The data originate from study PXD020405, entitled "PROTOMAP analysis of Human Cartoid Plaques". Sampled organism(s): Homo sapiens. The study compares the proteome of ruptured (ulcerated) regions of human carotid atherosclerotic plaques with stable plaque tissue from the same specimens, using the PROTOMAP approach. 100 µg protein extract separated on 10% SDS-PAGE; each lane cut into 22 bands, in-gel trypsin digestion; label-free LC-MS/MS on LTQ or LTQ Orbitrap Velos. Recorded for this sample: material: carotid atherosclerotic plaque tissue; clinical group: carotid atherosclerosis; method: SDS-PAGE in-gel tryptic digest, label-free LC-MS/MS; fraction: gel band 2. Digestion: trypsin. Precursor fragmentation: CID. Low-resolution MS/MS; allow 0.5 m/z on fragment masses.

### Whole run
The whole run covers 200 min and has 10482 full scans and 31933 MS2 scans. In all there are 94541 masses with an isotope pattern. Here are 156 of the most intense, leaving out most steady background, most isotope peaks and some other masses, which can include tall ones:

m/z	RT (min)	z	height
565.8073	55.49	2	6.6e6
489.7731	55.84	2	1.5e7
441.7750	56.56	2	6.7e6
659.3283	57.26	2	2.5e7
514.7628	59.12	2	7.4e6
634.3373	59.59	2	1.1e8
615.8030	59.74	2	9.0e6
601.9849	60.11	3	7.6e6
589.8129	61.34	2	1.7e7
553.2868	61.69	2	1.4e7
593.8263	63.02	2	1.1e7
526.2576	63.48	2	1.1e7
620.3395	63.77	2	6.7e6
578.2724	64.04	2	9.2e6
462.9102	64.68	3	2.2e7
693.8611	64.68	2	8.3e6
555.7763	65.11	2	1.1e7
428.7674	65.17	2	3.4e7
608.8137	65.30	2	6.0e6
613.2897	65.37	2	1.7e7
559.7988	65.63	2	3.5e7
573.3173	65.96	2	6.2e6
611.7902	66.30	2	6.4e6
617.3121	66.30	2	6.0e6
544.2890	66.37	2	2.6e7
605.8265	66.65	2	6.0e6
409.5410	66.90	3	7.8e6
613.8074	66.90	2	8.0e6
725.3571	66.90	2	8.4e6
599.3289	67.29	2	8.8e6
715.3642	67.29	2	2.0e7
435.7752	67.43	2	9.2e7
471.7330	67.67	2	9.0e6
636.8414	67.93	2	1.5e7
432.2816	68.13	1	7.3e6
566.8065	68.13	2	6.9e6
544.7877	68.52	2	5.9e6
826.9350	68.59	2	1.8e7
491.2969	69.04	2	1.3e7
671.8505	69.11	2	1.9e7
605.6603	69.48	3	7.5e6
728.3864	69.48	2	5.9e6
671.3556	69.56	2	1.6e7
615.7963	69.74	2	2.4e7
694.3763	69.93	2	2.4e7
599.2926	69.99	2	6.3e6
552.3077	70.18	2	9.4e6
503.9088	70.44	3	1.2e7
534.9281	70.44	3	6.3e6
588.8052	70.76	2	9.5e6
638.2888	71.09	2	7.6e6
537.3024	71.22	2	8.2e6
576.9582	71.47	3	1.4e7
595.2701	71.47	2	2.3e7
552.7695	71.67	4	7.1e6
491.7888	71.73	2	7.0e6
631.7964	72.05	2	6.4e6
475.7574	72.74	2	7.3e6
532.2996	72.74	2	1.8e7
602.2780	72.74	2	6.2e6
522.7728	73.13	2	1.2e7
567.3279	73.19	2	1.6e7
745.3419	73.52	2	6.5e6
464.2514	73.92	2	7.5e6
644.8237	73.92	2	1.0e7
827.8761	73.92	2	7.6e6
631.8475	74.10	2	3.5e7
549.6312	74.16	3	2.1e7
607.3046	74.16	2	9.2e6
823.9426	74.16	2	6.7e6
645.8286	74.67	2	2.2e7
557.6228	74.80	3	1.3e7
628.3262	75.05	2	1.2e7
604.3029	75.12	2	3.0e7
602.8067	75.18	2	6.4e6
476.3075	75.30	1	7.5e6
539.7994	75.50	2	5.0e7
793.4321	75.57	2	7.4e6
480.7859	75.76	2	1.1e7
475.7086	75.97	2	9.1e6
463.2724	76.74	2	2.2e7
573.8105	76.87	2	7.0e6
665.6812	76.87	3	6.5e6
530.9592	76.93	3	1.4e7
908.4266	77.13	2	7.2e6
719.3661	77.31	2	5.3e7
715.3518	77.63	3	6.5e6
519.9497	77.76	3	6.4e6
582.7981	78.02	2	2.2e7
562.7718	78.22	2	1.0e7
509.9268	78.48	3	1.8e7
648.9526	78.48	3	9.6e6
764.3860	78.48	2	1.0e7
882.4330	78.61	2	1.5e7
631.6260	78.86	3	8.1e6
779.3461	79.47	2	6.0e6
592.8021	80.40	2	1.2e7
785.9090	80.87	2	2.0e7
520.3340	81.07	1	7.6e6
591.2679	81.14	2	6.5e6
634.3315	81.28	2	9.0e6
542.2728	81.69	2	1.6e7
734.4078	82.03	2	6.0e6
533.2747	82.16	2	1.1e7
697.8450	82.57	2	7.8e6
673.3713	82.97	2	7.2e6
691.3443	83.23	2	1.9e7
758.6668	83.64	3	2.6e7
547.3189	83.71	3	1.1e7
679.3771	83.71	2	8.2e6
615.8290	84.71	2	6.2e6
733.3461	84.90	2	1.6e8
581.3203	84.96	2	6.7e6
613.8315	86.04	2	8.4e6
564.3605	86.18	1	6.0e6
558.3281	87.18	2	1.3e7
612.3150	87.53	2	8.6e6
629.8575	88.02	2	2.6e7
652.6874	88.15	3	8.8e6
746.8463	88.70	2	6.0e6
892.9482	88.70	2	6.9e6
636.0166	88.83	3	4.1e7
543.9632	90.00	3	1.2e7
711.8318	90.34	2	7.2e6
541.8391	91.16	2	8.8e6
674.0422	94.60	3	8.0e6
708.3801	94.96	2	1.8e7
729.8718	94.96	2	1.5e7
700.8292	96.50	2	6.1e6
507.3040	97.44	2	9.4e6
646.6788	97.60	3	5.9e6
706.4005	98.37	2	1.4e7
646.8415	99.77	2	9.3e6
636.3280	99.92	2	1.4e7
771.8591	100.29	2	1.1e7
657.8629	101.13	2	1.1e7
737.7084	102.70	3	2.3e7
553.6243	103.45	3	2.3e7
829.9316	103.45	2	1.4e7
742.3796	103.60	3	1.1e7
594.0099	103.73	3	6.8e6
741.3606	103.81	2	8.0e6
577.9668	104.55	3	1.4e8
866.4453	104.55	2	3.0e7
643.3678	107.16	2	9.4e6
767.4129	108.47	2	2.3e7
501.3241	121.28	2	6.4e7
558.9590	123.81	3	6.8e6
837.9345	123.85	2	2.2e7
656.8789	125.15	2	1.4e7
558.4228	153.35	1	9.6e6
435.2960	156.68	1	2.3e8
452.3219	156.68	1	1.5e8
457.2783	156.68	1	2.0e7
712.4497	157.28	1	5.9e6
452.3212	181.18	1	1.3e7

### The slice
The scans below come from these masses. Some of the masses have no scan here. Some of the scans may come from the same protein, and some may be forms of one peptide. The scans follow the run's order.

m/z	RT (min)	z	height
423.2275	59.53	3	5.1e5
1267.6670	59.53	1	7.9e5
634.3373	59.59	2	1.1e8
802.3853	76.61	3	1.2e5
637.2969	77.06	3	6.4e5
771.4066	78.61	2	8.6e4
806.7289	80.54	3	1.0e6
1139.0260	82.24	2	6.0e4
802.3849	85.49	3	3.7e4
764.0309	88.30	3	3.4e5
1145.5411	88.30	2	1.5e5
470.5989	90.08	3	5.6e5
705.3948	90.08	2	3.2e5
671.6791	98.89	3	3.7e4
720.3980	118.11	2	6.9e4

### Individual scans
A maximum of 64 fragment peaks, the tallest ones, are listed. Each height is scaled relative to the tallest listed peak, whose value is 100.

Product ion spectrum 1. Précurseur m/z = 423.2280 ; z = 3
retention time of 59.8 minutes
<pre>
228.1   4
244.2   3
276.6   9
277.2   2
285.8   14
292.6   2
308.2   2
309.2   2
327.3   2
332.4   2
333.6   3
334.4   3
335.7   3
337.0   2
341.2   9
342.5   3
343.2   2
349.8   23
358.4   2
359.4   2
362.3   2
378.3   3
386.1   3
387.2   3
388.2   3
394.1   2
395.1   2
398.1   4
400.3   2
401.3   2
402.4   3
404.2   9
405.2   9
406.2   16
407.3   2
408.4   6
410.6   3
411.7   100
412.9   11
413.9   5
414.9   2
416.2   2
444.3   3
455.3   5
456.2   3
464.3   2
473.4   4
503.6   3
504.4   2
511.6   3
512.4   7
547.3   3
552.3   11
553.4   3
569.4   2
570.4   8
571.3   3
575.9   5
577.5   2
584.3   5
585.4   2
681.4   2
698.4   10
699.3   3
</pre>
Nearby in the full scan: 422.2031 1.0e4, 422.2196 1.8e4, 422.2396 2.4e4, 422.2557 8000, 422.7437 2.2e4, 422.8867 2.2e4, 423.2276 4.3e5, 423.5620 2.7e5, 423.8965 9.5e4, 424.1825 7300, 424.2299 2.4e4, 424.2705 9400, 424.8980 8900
Identified fragments: 455.3 (y5+), 584.3 (y6+), 552.3 (b13-H2O++), 404.2 (y9-H2O++ or y13+++), 585.4 (y6+ 13C)
Best candidate: GAKGEAGLEGPPGK (confidence 0.90)
From: Collagen alpha-1(V) chain (COL5A1, P20908)

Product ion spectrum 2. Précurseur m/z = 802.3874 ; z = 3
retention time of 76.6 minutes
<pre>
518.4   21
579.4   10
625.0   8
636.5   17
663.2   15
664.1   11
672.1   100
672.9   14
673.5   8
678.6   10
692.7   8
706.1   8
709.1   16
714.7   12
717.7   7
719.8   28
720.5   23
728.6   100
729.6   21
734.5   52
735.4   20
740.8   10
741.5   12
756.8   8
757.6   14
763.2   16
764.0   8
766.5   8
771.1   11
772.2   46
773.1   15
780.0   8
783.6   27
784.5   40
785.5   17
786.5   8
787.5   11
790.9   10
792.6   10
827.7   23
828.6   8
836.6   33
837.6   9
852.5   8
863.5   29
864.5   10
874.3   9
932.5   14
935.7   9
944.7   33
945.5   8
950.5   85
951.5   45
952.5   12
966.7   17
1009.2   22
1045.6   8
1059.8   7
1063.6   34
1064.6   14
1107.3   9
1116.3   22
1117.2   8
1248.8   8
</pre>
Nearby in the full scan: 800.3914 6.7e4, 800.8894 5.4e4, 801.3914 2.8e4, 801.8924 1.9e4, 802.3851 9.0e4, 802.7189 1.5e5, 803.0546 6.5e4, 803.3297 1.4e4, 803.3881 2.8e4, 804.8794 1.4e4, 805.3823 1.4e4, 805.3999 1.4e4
Identified fragments: 518.4 (y4+), 734.5 (y6+), 863.5 (y7+), 950.5 (y8+), 1063.6 (y9+), 1248.8 (y11+), 625.0 (y11++), 874.3 (y16++), 966.7 (y18++), 787.5 (b7+), 579.4 (b11++), 636.5 (b12++), 672.1 (b13++), 728.6 (b14++), 772.2 (b15++), 836.6 (b16++), 944.7 (b18++), 1009.2 (b19++), 1059.8 (b20++), 1116.3 (b21++), 932.5 (y8-H2O+), 1045.6 (y9-H2O+), 735.4 (y6+ 13C), 864.5 (y7+ 13C), 951.5 (y8+ 13C), 1064.6 (y9+ 13C)
Best candidate: KGC[+57.0215]QQGQGAEINAISEN[+0.9840]TETLR (confidence 0.95)
From: Thrombospondin-2 (THBS2, P35442)

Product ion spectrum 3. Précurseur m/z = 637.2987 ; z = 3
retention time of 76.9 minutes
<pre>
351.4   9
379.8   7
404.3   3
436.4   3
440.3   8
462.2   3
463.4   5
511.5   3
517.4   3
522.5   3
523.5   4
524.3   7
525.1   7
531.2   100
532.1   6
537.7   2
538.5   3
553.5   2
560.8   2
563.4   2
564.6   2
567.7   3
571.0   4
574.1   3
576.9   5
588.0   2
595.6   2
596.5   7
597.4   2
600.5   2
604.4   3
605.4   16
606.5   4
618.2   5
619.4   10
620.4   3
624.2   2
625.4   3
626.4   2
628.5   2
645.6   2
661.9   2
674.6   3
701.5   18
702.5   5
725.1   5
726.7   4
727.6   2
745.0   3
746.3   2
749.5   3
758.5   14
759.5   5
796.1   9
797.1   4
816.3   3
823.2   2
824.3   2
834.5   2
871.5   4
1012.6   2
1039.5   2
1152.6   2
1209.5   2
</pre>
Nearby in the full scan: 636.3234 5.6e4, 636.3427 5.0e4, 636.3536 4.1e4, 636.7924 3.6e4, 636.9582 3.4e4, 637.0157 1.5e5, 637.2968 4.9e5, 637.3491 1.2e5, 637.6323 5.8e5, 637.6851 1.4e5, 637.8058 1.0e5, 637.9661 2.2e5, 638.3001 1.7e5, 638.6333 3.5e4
Identified fragments: 404.3 (y3+), 517.4 (y4+), 604.4 (y5+), 701.5 (y6+), 351.4 (y6++), 758.5 (y7+), 871.5 (y8+), 436.4 (y8++), 523.5 (y9++), 574.1 (y10++), 674.6 (y12++), 725.1 (y13++), 462.2 (b4+), 563.4 (b5+), 1039.5 (b9+), 576.9 (b10++), 1209.5 (b11+), 605.4 (b11++), 702.5 (y6+ 13C), 759.5 (y7+ 13C)
Best candidate: SC[+57.0215]DVTSNTC[+71.0371]LGPSIQTR (confidence 0.75)
From: Thrombospondin-2 (THBS2, P35442), if the peptide is right

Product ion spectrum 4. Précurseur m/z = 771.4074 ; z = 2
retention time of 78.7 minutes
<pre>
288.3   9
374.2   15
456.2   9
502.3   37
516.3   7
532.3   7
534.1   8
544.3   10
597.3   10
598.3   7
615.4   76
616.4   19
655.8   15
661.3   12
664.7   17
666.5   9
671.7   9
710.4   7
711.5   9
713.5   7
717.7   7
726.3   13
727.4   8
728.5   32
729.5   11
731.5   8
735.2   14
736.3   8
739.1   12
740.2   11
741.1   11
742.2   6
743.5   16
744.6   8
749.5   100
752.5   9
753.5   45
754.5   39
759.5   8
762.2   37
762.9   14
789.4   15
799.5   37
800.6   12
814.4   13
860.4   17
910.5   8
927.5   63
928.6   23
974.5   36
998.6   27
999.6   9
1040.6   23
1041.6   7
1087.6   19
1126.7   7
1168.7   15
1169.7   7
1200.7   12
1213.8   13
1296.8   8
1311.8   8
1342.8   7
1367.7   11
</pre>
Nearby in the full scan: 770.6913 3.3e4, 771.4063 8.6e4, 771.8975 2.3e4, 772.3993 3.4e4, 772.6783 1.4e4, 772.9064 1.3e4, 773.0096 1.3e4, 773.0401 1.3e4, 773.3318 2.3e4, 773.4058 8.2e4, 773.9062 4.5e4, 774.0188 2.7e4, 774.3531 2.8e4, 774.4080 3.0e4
Identified fragments: 374.2 (y3+), 502.3 (y4+), 615.4 (y5+), 728.5 (y6+), 799.5 (y7+), 927.5 (y8+), 998.6 (y9+), 1126.7 (y10+), 1213.8 (y11+), 1342.8 (y12+), 544.3 (b5+), 743.5 (b7+), 814.4 (b8+), 1040.6 (b10+), 1168.7 (b11+), 1296.8 (b12+), 1367.7 (b13+), 710.4 (y6-H2O+), 711.5 (y6-NH3+), 597.3 (b6-H2O+), 726.3 (b7-NH3+), 910.5 (b9-NH3+), 516.3 (a5+), 762.2 (parent-H2O++), 616.4 (y5+ 13C), 729.5 (y6+ 13C), 744.6 (b7+ 13C), 800.6 (y7+ 13C), 928.6 (y8+ 13C), 999.6 (y9+ 13C), 1041.6 (b10+ 13C), 1169.7 (b11+ 13C)
Best candidate: AQESQAQAILQQAR (confidence 0.99)
From: Collagen alpha-1(V) chain (COL5A1, P20908)

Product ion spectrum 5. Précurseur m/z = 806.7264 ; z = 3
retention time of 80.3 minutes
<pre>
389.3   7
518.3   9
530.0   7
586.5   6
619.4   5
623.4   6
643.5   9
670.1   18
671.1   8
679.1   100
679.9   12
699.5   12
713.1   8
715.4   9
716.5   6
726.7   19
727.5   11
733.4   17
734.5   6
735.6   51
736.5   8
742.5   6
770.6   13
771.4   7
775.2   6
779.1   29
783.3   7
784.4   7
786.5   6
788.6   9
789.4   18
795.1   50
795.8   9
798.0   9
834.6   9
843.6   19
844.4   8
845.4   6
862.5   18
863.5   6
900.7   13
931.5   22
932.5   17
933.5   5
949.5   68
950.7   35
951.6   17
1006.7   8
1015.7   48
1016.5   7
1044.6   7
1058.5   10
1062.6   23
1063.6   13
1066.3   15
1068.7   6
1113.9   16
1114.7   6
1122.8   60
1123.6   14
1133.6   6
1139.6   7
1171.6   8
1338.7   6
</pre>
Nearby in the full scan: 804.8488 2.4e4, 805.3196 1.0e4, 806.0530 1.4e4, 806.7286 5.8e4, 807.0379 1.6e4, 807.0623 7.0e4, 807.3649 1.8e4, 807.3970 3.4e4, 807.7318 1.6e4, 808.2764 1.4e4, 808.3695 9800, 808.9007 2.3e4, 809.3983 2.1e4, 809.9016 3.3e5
Relative to scan 2, this peptide measures about 13.02 Da heavier. Recurring here: that scan's y4+. Moved by the same mass, divided by the ion's charge: that scan's b12++ to 643.5, b13++ to 679.1, b15++ to 779.1, b16++ to 843.6, b19++ to 1015.7.
Identified fragments: 389.3 (y3+), 518.3 (y4+), 619.4 (y5+), 733.4 (y6+), 862.5 (y7+), 949.5 (y8+), 1062.6 (y9+), 1133.6 (y10+), 1058.5 (b10+), 530.0 (b10++), 1171.6 (b11+), 586.5 (b11++), 643.5 (b12++), 679.1 (b13++), 735.6 (b14++), 779.1 (b15++), 843.6 (b16++), 900.7 (b17++), 1015.7 (b19++), 1066.3 (b20++), 1122.8 (b21++), 715.4 (y6-H2O+), 931.5 (y8-H2O+), 1044.6 (y9-H2O+), 783.3 (b7-H2O+), 1338.7 (b13-H2O+), 670.1 (b13-H2O++), 834.6 (b16-H2O++), 1006.7 (b19-H2O++), 734.5 (y6+ 13C), 863.5 (y7+ 13C), 950.7 (y8+ 13C), 1063.6 (y9+ 13C)
Best candidate: KGC[+71.0371]QQGQGAEINAISENTETLR (confidence 0.65)
From: Thrombospondin-2 (THBS2, P35442), if the peptide is right

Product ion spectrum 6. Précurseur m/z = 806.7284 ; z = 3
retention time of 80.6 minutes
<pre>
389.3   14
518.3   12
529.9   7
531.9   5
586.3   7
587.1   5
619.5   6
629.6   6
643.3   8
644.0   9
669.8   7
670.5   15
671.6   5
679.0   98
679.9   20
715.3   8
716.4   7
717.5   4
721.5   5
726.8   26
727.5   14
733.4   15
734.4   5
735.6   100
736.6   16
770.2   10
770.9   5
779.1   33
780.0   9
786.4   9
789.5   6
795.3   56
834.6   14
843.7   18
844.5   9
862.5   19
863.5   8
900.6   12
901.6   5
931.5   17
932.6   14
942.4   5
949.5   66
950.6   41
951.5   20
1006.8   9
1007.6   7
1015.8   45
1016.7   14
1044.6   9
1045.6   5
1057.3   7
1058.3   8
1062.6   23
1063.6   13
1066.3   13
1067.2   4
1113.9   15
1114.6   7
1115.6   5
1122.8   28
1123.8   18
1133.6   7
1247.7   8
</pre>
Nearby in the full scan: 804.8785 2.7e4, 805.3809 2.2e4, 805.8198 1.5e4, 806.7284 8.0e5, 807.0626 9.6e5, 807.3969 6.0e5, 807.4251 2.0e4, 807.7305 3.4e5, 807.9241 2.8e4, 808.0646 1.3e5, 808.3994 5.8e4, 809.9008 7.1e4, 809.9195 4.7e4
Identified fragments: 389.3 (y3+), 518.3 (y4+), 619.5 (y5+), 733.4 (y6+), 862.5 (y7+), 949.5 (y8+), 1062.6 (y9+), 531.9 (y9++), 1133.6 (y10+), 1247.7 (y11+), 529.9 (b10++), 586.3 (b11++), 643.3 (b12++), 679.0 (b13++), 735.6 (b14++), 779.1 (b15++), 843.7 (b16++), 900.6 (b17++), 1015.8 (b19++), 1066.3 (b20++), 1122.8 (b21++), 931.5 (y8-H2O+), 1044.6 (y9-H2O+), 834.6 (b16-H2O++), 734.4 (y6+ 13C), 863.5 (y7+ 13C), 950.6 (y8+ 13C), 1063.6 (y9+ 13C)
Best candidate: KGC[+57.0215]QQGQGAE[+14.0157]INAISENTETLR (confidence 0.45); alternatively K[+14.0157]GC[+57.0215]QQGQGAEINAISENTETLR (confidence 0.40)
From: Thrombospondin-2 (THBS2, P35442)

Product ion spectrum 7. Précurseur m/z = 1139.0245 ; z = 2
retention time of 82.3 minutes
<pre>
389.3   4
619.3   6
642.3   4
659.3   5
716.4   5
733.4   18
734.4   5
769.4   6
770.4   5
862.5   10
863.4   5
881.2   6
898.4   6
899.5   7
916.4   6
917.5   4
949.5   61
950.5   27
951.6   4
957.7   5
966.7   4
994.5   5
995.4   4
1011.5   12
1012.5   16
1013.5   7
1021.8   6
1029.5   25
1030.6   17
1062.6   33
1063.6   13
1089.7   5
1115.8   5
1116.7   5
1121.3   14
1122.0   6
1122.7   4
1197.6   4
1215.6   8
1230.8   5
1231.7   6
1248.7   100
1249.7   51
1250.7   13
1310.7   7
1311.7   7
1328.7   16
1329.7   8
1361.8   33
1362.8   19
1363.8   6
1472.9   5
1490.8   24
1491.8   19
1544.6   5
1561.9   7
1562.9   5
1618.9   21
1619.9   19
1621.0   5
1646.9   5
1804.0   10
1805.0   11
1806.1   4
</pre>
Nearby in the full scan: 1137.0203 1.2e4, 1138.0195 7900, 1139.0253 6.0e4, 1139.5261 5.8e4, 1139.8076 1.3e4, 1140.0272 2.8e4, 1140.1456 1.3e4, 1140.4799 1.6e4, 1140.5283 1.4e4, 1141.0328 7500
Compared with scan 2, this peptide measures about 128.11 Da lighter. Recurring here: that scan's y11+ and y18++. Shifted by that mass: scan 2's b7+ to 659.3 (b6+ here).
Identified fragments: 389.3 (y3+), 619.3 (y5+), 733.4 (y6+), 862.5 (y7+), 949.5 (y8+), 1062.6 (y9+), 1248.7 (y11+), 1361.8 (y12+), 1490.8 (y13+), 1561.9 (y14+), 1618.9 (y15+), 1804.0 (y17+), 966.7 (y18++), 659.3 (b6+), 716.4 (b7+), 916.4 (b9+), 1029.5 (b10+), 1215.6 (b12+), 1328.7 (b13+), 1115.8 (y10-H2O+), 1231.7 (y11-NH3+), 1472.9 (y13-H2O+), 642.3 (b6-NH3+), 769.4 (b8-H2O+), 898.4 (b9-H2O+), 899.5 (b9-NH3+), 1011.5 (b10-H2O+), 1012.5 (b10-NH3+), 1197.6 (b12-H2O+), 1310.7 (b13-H2O+), 1311.7 (b13-NH3+), 734.4 (y6+ 13C), 863.4 (y7+ 13C), 917.5 (b9+ 13C), 950.5 (y8+ 13C), 1013.5 (b10-NH3+ 13C), 1063.6 (y9+ 13C), 1249.7 (y11+ 13C), 1329.7 (b13+ 13C), 1362.8 (y12+ 13C), 1491.8 (y13+ 13C), 1562.9 (y14+ 13C), 1619.9 (y15+ 13C), 1805.0 (y17+ 13C)
Best candidate: GC[+57.0215]QQGQGAEIN[+0.9840]AISENTETLR (confidence 0.95)
From: Thrombospondin-2 (THBS2, P35442)

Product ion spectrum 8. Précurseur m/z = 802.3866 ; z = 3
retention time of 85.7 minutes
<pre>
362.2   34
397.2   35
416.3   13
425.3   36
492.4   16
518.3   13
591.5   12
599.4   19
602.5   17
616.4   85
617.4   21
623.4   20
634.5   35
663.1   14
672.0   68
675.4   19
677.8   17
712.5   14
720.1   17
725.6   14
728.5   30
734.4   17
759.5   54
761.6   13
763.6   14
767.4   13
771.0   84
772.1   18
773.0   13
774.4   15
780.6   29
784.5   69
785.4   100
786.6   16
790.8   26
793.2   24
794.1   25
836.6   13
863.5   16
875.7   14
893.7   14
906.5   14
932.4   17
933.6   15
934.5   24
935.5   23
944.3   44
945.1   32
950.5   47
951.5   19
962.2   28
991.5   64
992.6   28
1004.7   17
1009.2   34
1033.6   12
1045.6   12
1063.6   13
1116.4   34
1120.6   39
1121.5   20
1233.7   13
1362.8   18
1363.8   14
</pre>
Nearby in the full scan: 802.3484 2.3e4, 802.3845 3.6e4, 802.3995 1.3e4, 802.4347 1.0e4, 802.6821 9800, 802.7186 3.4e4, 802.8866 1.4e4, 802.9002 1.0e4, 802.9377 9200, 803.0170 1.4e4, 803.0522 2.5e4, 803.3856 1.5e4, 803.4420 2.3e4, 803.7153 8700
The same precursor as scan 2, but 9 min later. The peaks in common include scan 2's b18++, b19++, b21++, y4+, y6+, y7+, y8+ and y9+.
Identified fragments: 518.3 (y4+), 734.4 (y6+), 863.5 (y7+), 950.5 (y8+), 1063.6 (y9+), 672.0 (b13++), 728.5 (b14++), 836.6 (b16++), 944.3 (b18++), 1009.2 (b19++), 1116.4 (b21++), 932.4 (y8-H2O+), 951.5 (y8+ 13C)
Best candidate: KGC[+57.0215]QQGQGAEINAISEN[+0.9840]TETLR (confidence 0.90)
From: Thrombospondin-2 (THBS2, P35442)

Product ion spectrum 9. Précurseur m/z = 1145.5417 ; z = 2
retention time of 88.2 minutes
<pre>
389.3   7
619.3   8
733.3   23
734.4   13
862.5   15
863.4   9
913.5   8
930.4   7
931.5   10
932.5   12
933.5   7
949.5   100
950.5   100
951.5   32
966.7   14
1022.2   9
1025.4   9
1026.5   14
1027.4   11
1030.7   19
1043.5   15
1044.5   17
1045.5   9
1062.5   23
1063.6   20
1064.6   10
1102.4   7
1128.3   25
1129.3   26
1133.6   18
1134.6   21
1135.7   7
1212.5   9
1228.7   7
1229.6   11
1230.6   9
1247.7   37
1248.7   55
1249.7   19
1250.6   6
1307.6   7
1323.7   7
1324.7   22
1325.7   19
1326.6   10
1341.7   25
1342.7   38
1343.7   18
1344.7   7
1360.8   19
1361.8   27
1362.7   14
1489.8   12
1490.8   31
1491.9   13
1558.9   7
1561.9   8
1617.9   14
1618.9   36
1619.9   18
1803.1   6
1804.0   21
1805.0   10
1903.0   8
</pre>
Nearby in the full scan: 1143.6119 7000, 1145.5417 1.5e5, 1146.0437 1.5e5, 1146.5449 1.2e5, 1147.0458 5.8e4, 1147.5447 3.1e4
Against scan 7, the neutral mass is about 13.03 Da heavier. The peaks in common include that scan's y3+, y5+, y6+, y7+, y8+ and y9+. Moved by the same mass: that scan's b12+ to 1228.7, b13+ to 1341.7.
Identified fragments: 389.3 (y3+), 619.3 (y5+), 733.3 (y6+), 862.5 (y7+), 949.5 (y8+), 1062.5 (y9+), 1133.6 (y10+), 1247.7 (y11+), 1360.8 (y12+), 1489.8 (y13+), 1617.9 (y15+), 1803.1 (y17+), 930.4 (b9+), 1043.5 (b10+), 1228.7 (b12+), 1341.7 (b13+), 931.5 (y8-H2O+), 932.5 (y8-NH3+), 1044.5 (y9-H2O+), 1229.6 (y11-H2O+), 1342.7 (y12-H2O+), 913.5 (b9-NH3+), 1026.5 (b10-NH3+), 1323.7 (b13-H2O+), 1324.7 (b13-NH3+), 734.4 (y6+ 13C), 863.4 (y7+ 13C), 933.5 (y8-NH3+ 13C), 1027.4 (b10-NH3+ 13C), 1063.6 (y9+ 13C), 1325.7 (b13-NH3+ 13C)
Best candidate: GC[+71.0371]QQGQGAEINAISENTETLR (confidence 0.70)
From: Thrombospondin-2 (THBS2, P35442), if the peptide is right

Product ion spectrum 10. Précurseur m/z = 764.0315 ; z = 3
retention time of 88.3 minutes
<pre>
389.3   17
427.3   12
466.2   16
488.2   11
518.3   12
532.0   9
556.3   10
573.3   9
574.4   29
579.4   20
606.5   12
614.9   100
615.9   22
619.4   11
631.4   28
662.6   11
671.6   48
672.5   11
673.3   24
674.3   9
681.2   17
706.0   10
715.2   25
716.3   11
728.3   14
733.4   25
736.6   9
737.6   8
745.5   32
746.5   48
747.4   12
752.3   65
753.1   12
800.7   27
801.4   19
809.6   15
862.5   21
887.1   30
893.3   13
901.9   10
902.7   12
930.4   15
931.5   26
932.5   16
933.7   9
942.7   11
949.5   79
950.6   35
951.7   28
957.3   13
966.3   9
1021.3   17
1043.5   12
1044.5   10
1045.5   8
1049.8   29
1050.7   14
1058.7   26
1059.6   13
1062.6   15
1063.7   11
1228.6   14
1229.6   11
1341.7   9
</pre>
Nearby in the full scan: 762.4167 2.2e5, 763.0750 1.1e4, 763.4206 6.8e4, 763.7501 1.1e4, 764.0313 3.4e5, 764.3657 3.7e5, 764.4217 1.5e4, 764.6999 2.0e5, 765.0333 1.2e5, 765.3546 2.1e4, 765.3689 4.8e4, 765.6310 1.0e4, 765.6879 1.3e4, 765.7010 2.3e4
Against scan 7, this peptide measures about 13.04 Da heavier. Shared peaks include scan 7's y3+, y5+, y6+, y7+, y8+, y9+ and y18++. Moved by the same mass: that scan's b12+ to 1228.6, b13+ to 1341.7.
Identified fragments: 389.3 (y3+), 518.3 (y4+), 619.4 (y5+), 733.4 (y6+), 862.5 (y7+), 949.5 (y8+), 1062.6 (y9+), 532.0 (y9++), 681.2 (y12++), 745.5 (y13++), 809.6 (y15++), 901.9 (y17++), 966.3 (y18++), 488.2 (b4+), 673.3 (b6+), 801.4 (b8+), 930.4 (b9+), 1043.5 (b10+), 579.4 (b11++), 1228.6 (b12+), 614.9 (b12++), 1341.7 (b13+), 671.6 (b13++), 887.1 (b17++), 1058.7 (b20++), 931.5 (y8-H2O+), 706.0 (b14-H2O++), 674.3 (b6+ 13C), 950.6 (y8+ 13C), 1044.5 (b10+ 13C), 1063.7 (y9+ 13C), 1229.6 (b12+ 13C)
Best candidate: GC[+71.0371]QQGQGAEINAISENTETLR (confidence 0.70)
From: Thrombospondin-2 (THBS2, P35442), if the peptide is right

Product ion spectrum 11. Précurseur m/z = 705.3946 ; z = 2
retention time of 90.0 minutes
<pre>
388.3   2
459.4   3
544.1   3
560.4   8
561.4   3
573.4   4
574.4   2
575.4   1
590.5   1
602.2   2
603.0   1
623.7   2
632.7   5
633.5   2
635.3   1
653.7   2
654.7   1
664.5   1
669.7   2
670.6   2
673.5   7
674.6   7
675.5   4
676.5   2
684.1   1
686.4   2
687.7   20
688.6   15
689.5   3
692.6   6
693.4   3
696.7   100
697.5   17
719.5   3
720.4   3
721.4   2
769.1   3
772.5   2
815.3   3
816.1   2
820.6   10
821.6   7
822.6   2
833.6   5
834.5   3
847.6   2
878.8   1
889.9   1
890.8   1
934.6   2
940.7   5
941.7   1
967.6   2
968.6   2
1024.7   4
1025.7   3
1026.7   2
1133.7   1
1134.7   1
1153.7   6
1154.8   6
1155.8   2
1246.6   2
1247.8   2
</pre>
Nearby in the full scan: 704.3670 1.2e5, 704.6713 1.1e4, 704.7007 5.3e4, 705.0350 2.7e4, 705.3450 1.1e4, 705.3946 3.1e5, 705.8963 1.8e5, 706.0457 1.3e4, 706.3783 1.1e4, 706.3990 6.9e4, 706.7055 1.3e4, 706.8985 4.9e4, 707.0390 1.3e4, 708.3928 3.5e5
Identified fragments: 459.4 (y4+), 560.4 (y5+), 673.5 (y6+), 820.6 (y7+), 1024.7 (y9+), 1153.7 (y10+), 573.4 (b5-NH3+), 719.5 (b6-H2O+), 720.4 (b6-NH3+), 833.6 (b7-NH3+), 696.7 (parent-H2O++), 561.4 (y5+ 13C), 574.4 (b5-NH3+ 13C), 834.5 (b7-NH3+ 13C), 1025.7 (y9+ 13C)
Best candidate: QKEGFFLTAQLK (confidence 0.99)
From: Thrombospondin-2 (THBS2, P35442)

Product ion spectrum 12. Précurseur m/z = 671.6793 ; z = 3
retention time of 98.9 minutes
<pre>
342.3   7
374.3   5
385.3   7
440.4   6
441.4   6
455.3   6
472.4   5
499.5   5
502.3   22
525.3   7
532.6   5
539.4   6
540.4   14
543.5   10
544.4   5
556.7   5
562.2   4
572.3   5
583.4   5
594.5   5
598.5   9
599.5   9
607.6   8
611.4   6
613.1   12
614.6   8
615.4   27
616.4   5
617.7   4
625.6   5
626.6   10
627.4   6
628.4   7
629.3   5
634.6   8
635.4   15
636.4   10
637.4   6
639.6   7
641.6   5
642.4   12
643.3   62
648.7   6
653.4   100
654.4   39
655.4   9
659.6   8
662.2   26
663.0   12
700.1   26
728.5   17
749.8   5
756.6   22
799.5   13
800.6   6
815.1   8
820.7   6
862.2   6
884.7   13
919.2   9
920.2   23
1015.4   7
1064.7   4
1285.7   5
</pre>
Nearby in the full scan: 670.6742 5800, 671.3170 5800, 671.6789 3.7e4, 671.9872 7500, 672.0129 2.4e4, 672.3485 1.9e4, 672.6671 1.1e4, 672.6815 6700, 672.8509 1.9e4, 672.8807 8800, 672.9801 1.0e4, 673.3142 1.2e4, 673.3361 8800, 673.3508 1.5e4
Relative to scan 4, this peptide measures about 471.22 Da heavier. The peaks in common include scan 4's y3+, y4+, y5+, y6+ and y7+. Shifted by that mass: that scan's b5+ to 1015.4 (b10+ here), b8+ to 1285.7 (b13+ here).
Identified fragments: 374.3 (y3+), 502.3 (y4+), 615.4 (y5+), 728.5 (y6+), 799.5 (y7+), 607.6 (y11++), 815.1 (y15++), 385.3 (b4+), 472.4 (b5+), 1015.4 (b10+), 1285.7 (b13+), 643.3 (b13++), 700.1 (b14++), 756.6 (b15++), 884.7 (b17++), 920.2 (b18++), 525.3 (b6-H2O+), 653.4 (b7-H2O+), 616.4 (y5+ 13C), 654.4 (b7-H2O+ 13C), 800.6 (y7+ 13C)
Best candidate: GPMVSAQESQAQAILQQAR (confidence 0.99)
From: Collagen alpha-1(V) chain (COL5A1, P20908)

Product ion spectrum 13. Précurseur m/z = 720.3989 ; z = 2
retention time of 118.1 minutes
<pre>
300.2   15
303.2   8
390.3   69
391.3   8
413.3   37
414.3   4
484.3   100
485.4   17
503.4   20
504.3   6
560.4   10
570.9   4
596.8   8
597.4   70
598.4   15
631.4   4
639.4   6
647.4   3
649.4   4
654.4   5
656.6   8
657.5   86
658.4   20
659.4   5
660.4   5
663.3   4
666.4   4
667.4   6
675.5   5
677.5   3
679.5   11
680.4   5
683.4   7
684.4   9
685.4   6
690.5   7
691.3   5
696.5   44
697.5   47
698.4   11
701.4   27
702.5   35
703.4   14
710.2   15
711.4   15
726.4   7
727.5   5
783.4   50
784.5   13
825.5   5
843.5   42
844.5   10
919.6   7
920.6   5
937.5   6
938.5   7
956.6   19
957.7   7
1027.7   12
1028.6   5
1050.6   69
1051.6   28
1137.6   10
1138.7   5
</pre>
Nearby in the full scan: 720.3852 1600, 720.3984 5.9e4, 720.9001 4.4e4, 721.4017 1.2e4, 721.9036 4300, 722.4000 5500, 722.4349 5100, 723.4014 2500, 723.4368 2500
Identified fragments: 303.2 (y2+), 390.3 (y3+), 503.4 (y4+), 560.4 (y5+), 657.5 (y6+), 843.5 (y8+), 956.6 (y9+), 1027.7 (y10+), 570.9 (y11++), 300.2 (b3+), 413.3 (b4+), 484.3 (b5+), 597.4 (b6+), 726.4 (b7+), 783.4 (b8+), 937.5 (b10+), 1050.6 (b11+), 1137.6 (b12+), 639.4 (y6-H2O+), 697.5 (y7-NH3+), 825.5 (y8-H2O+), 938.5 (y9-H2O+), 919.6 (b10-H2O+), 711.4 (parent-H2O++), 391.3 (y3+ 13C), 414.3 (b4+ 13C), 504.3 (y4+ 13C), 598.4 (b6+ 13C), 658.4 (y6+ 13C), 698.4 (y7-NH3+ 13C), 784.5 (b8+ 13C), 844.5 (y8+ 13C), 920.6 (b10-H2O+ 13C), 957.7 (y9+ 13C), 1028.6 (y10+ 13C), 1051.6 (b11+ 13C), 1138.7 (b12+ 13C)
Best candidate: [+27.9949]-GTLLALEGPGLSQR (confidence 0.90)
From: Thrombospondin-2 (THBS2, P35442)

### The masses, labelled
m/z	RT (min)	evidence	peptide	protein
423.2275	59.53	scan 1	GAKGEAGLEGPPGK	COL5A1
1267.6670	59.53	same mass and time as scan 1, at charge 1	GAKGEAGLEGPPGK	COL5A1
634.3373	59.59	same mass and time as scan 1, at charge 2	GAKGEAGLEGPPGK	COL5A1
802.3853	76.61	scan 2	KGC[+57.0215]QQGQGAEINAISEN[+0.9840]TETLR	THBS2
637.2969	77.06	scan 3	SC[+57.0215]DVTSNTC[+71.0371]LGPSIQTR (uncertain)	THBS2, if the peptide is right
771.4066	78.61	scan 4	AQESQAQAILQQAR	COL5A1
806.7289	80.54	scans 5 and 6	KGC[+71.0371]QQGQGAEINAISENTETLR (uncertain)	THBS2, if the peptide is right
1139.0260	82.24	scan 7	GC[+57.0215]QQGQGAEIN[+0.9840]AISENTETLR	THBS2
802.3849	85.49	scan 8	KGC[+57.0215]QQGQGAEINAISEN[+0.9840]TETLR	THBS2
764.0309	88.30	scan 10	GC[+71.0371]QQGQGAEINAISENTETLR (uncertain)	THBS2, if the peptide is right
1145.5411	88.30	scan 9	GC[+71.0371]QQGQGAEINAISENTETLR (uncertain)	THBS2, if the peptide is right
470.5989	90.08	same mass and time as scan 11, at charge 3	QKEGFFLTAQLK	THBS2
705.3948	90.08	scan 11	QKEGFFLTAQLK	THBS2
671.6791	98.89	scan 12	GPMVSAQESQAQAILQQAR	COL5A1
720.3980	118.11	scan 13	[+27.9949]-GTLLALEGPGLSQR	THBS2

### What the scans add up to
- Scans 1, 4 and 12: 3 peptides of Collagen alpha-1(V) chain (COL5A1, P20908). These scans cover residues 536-554 and 1408-1421 of its 1838 residues.
- Scans 2, 6, 7, 8, 11 and 13: 4 peptides of Thrombospondin-2 (THBS2, P35442). These scans cover residues 80-91, 98-111 and 224-245 of its 1172 residues. Scans 3, 5, 9 and 10 may belong here too.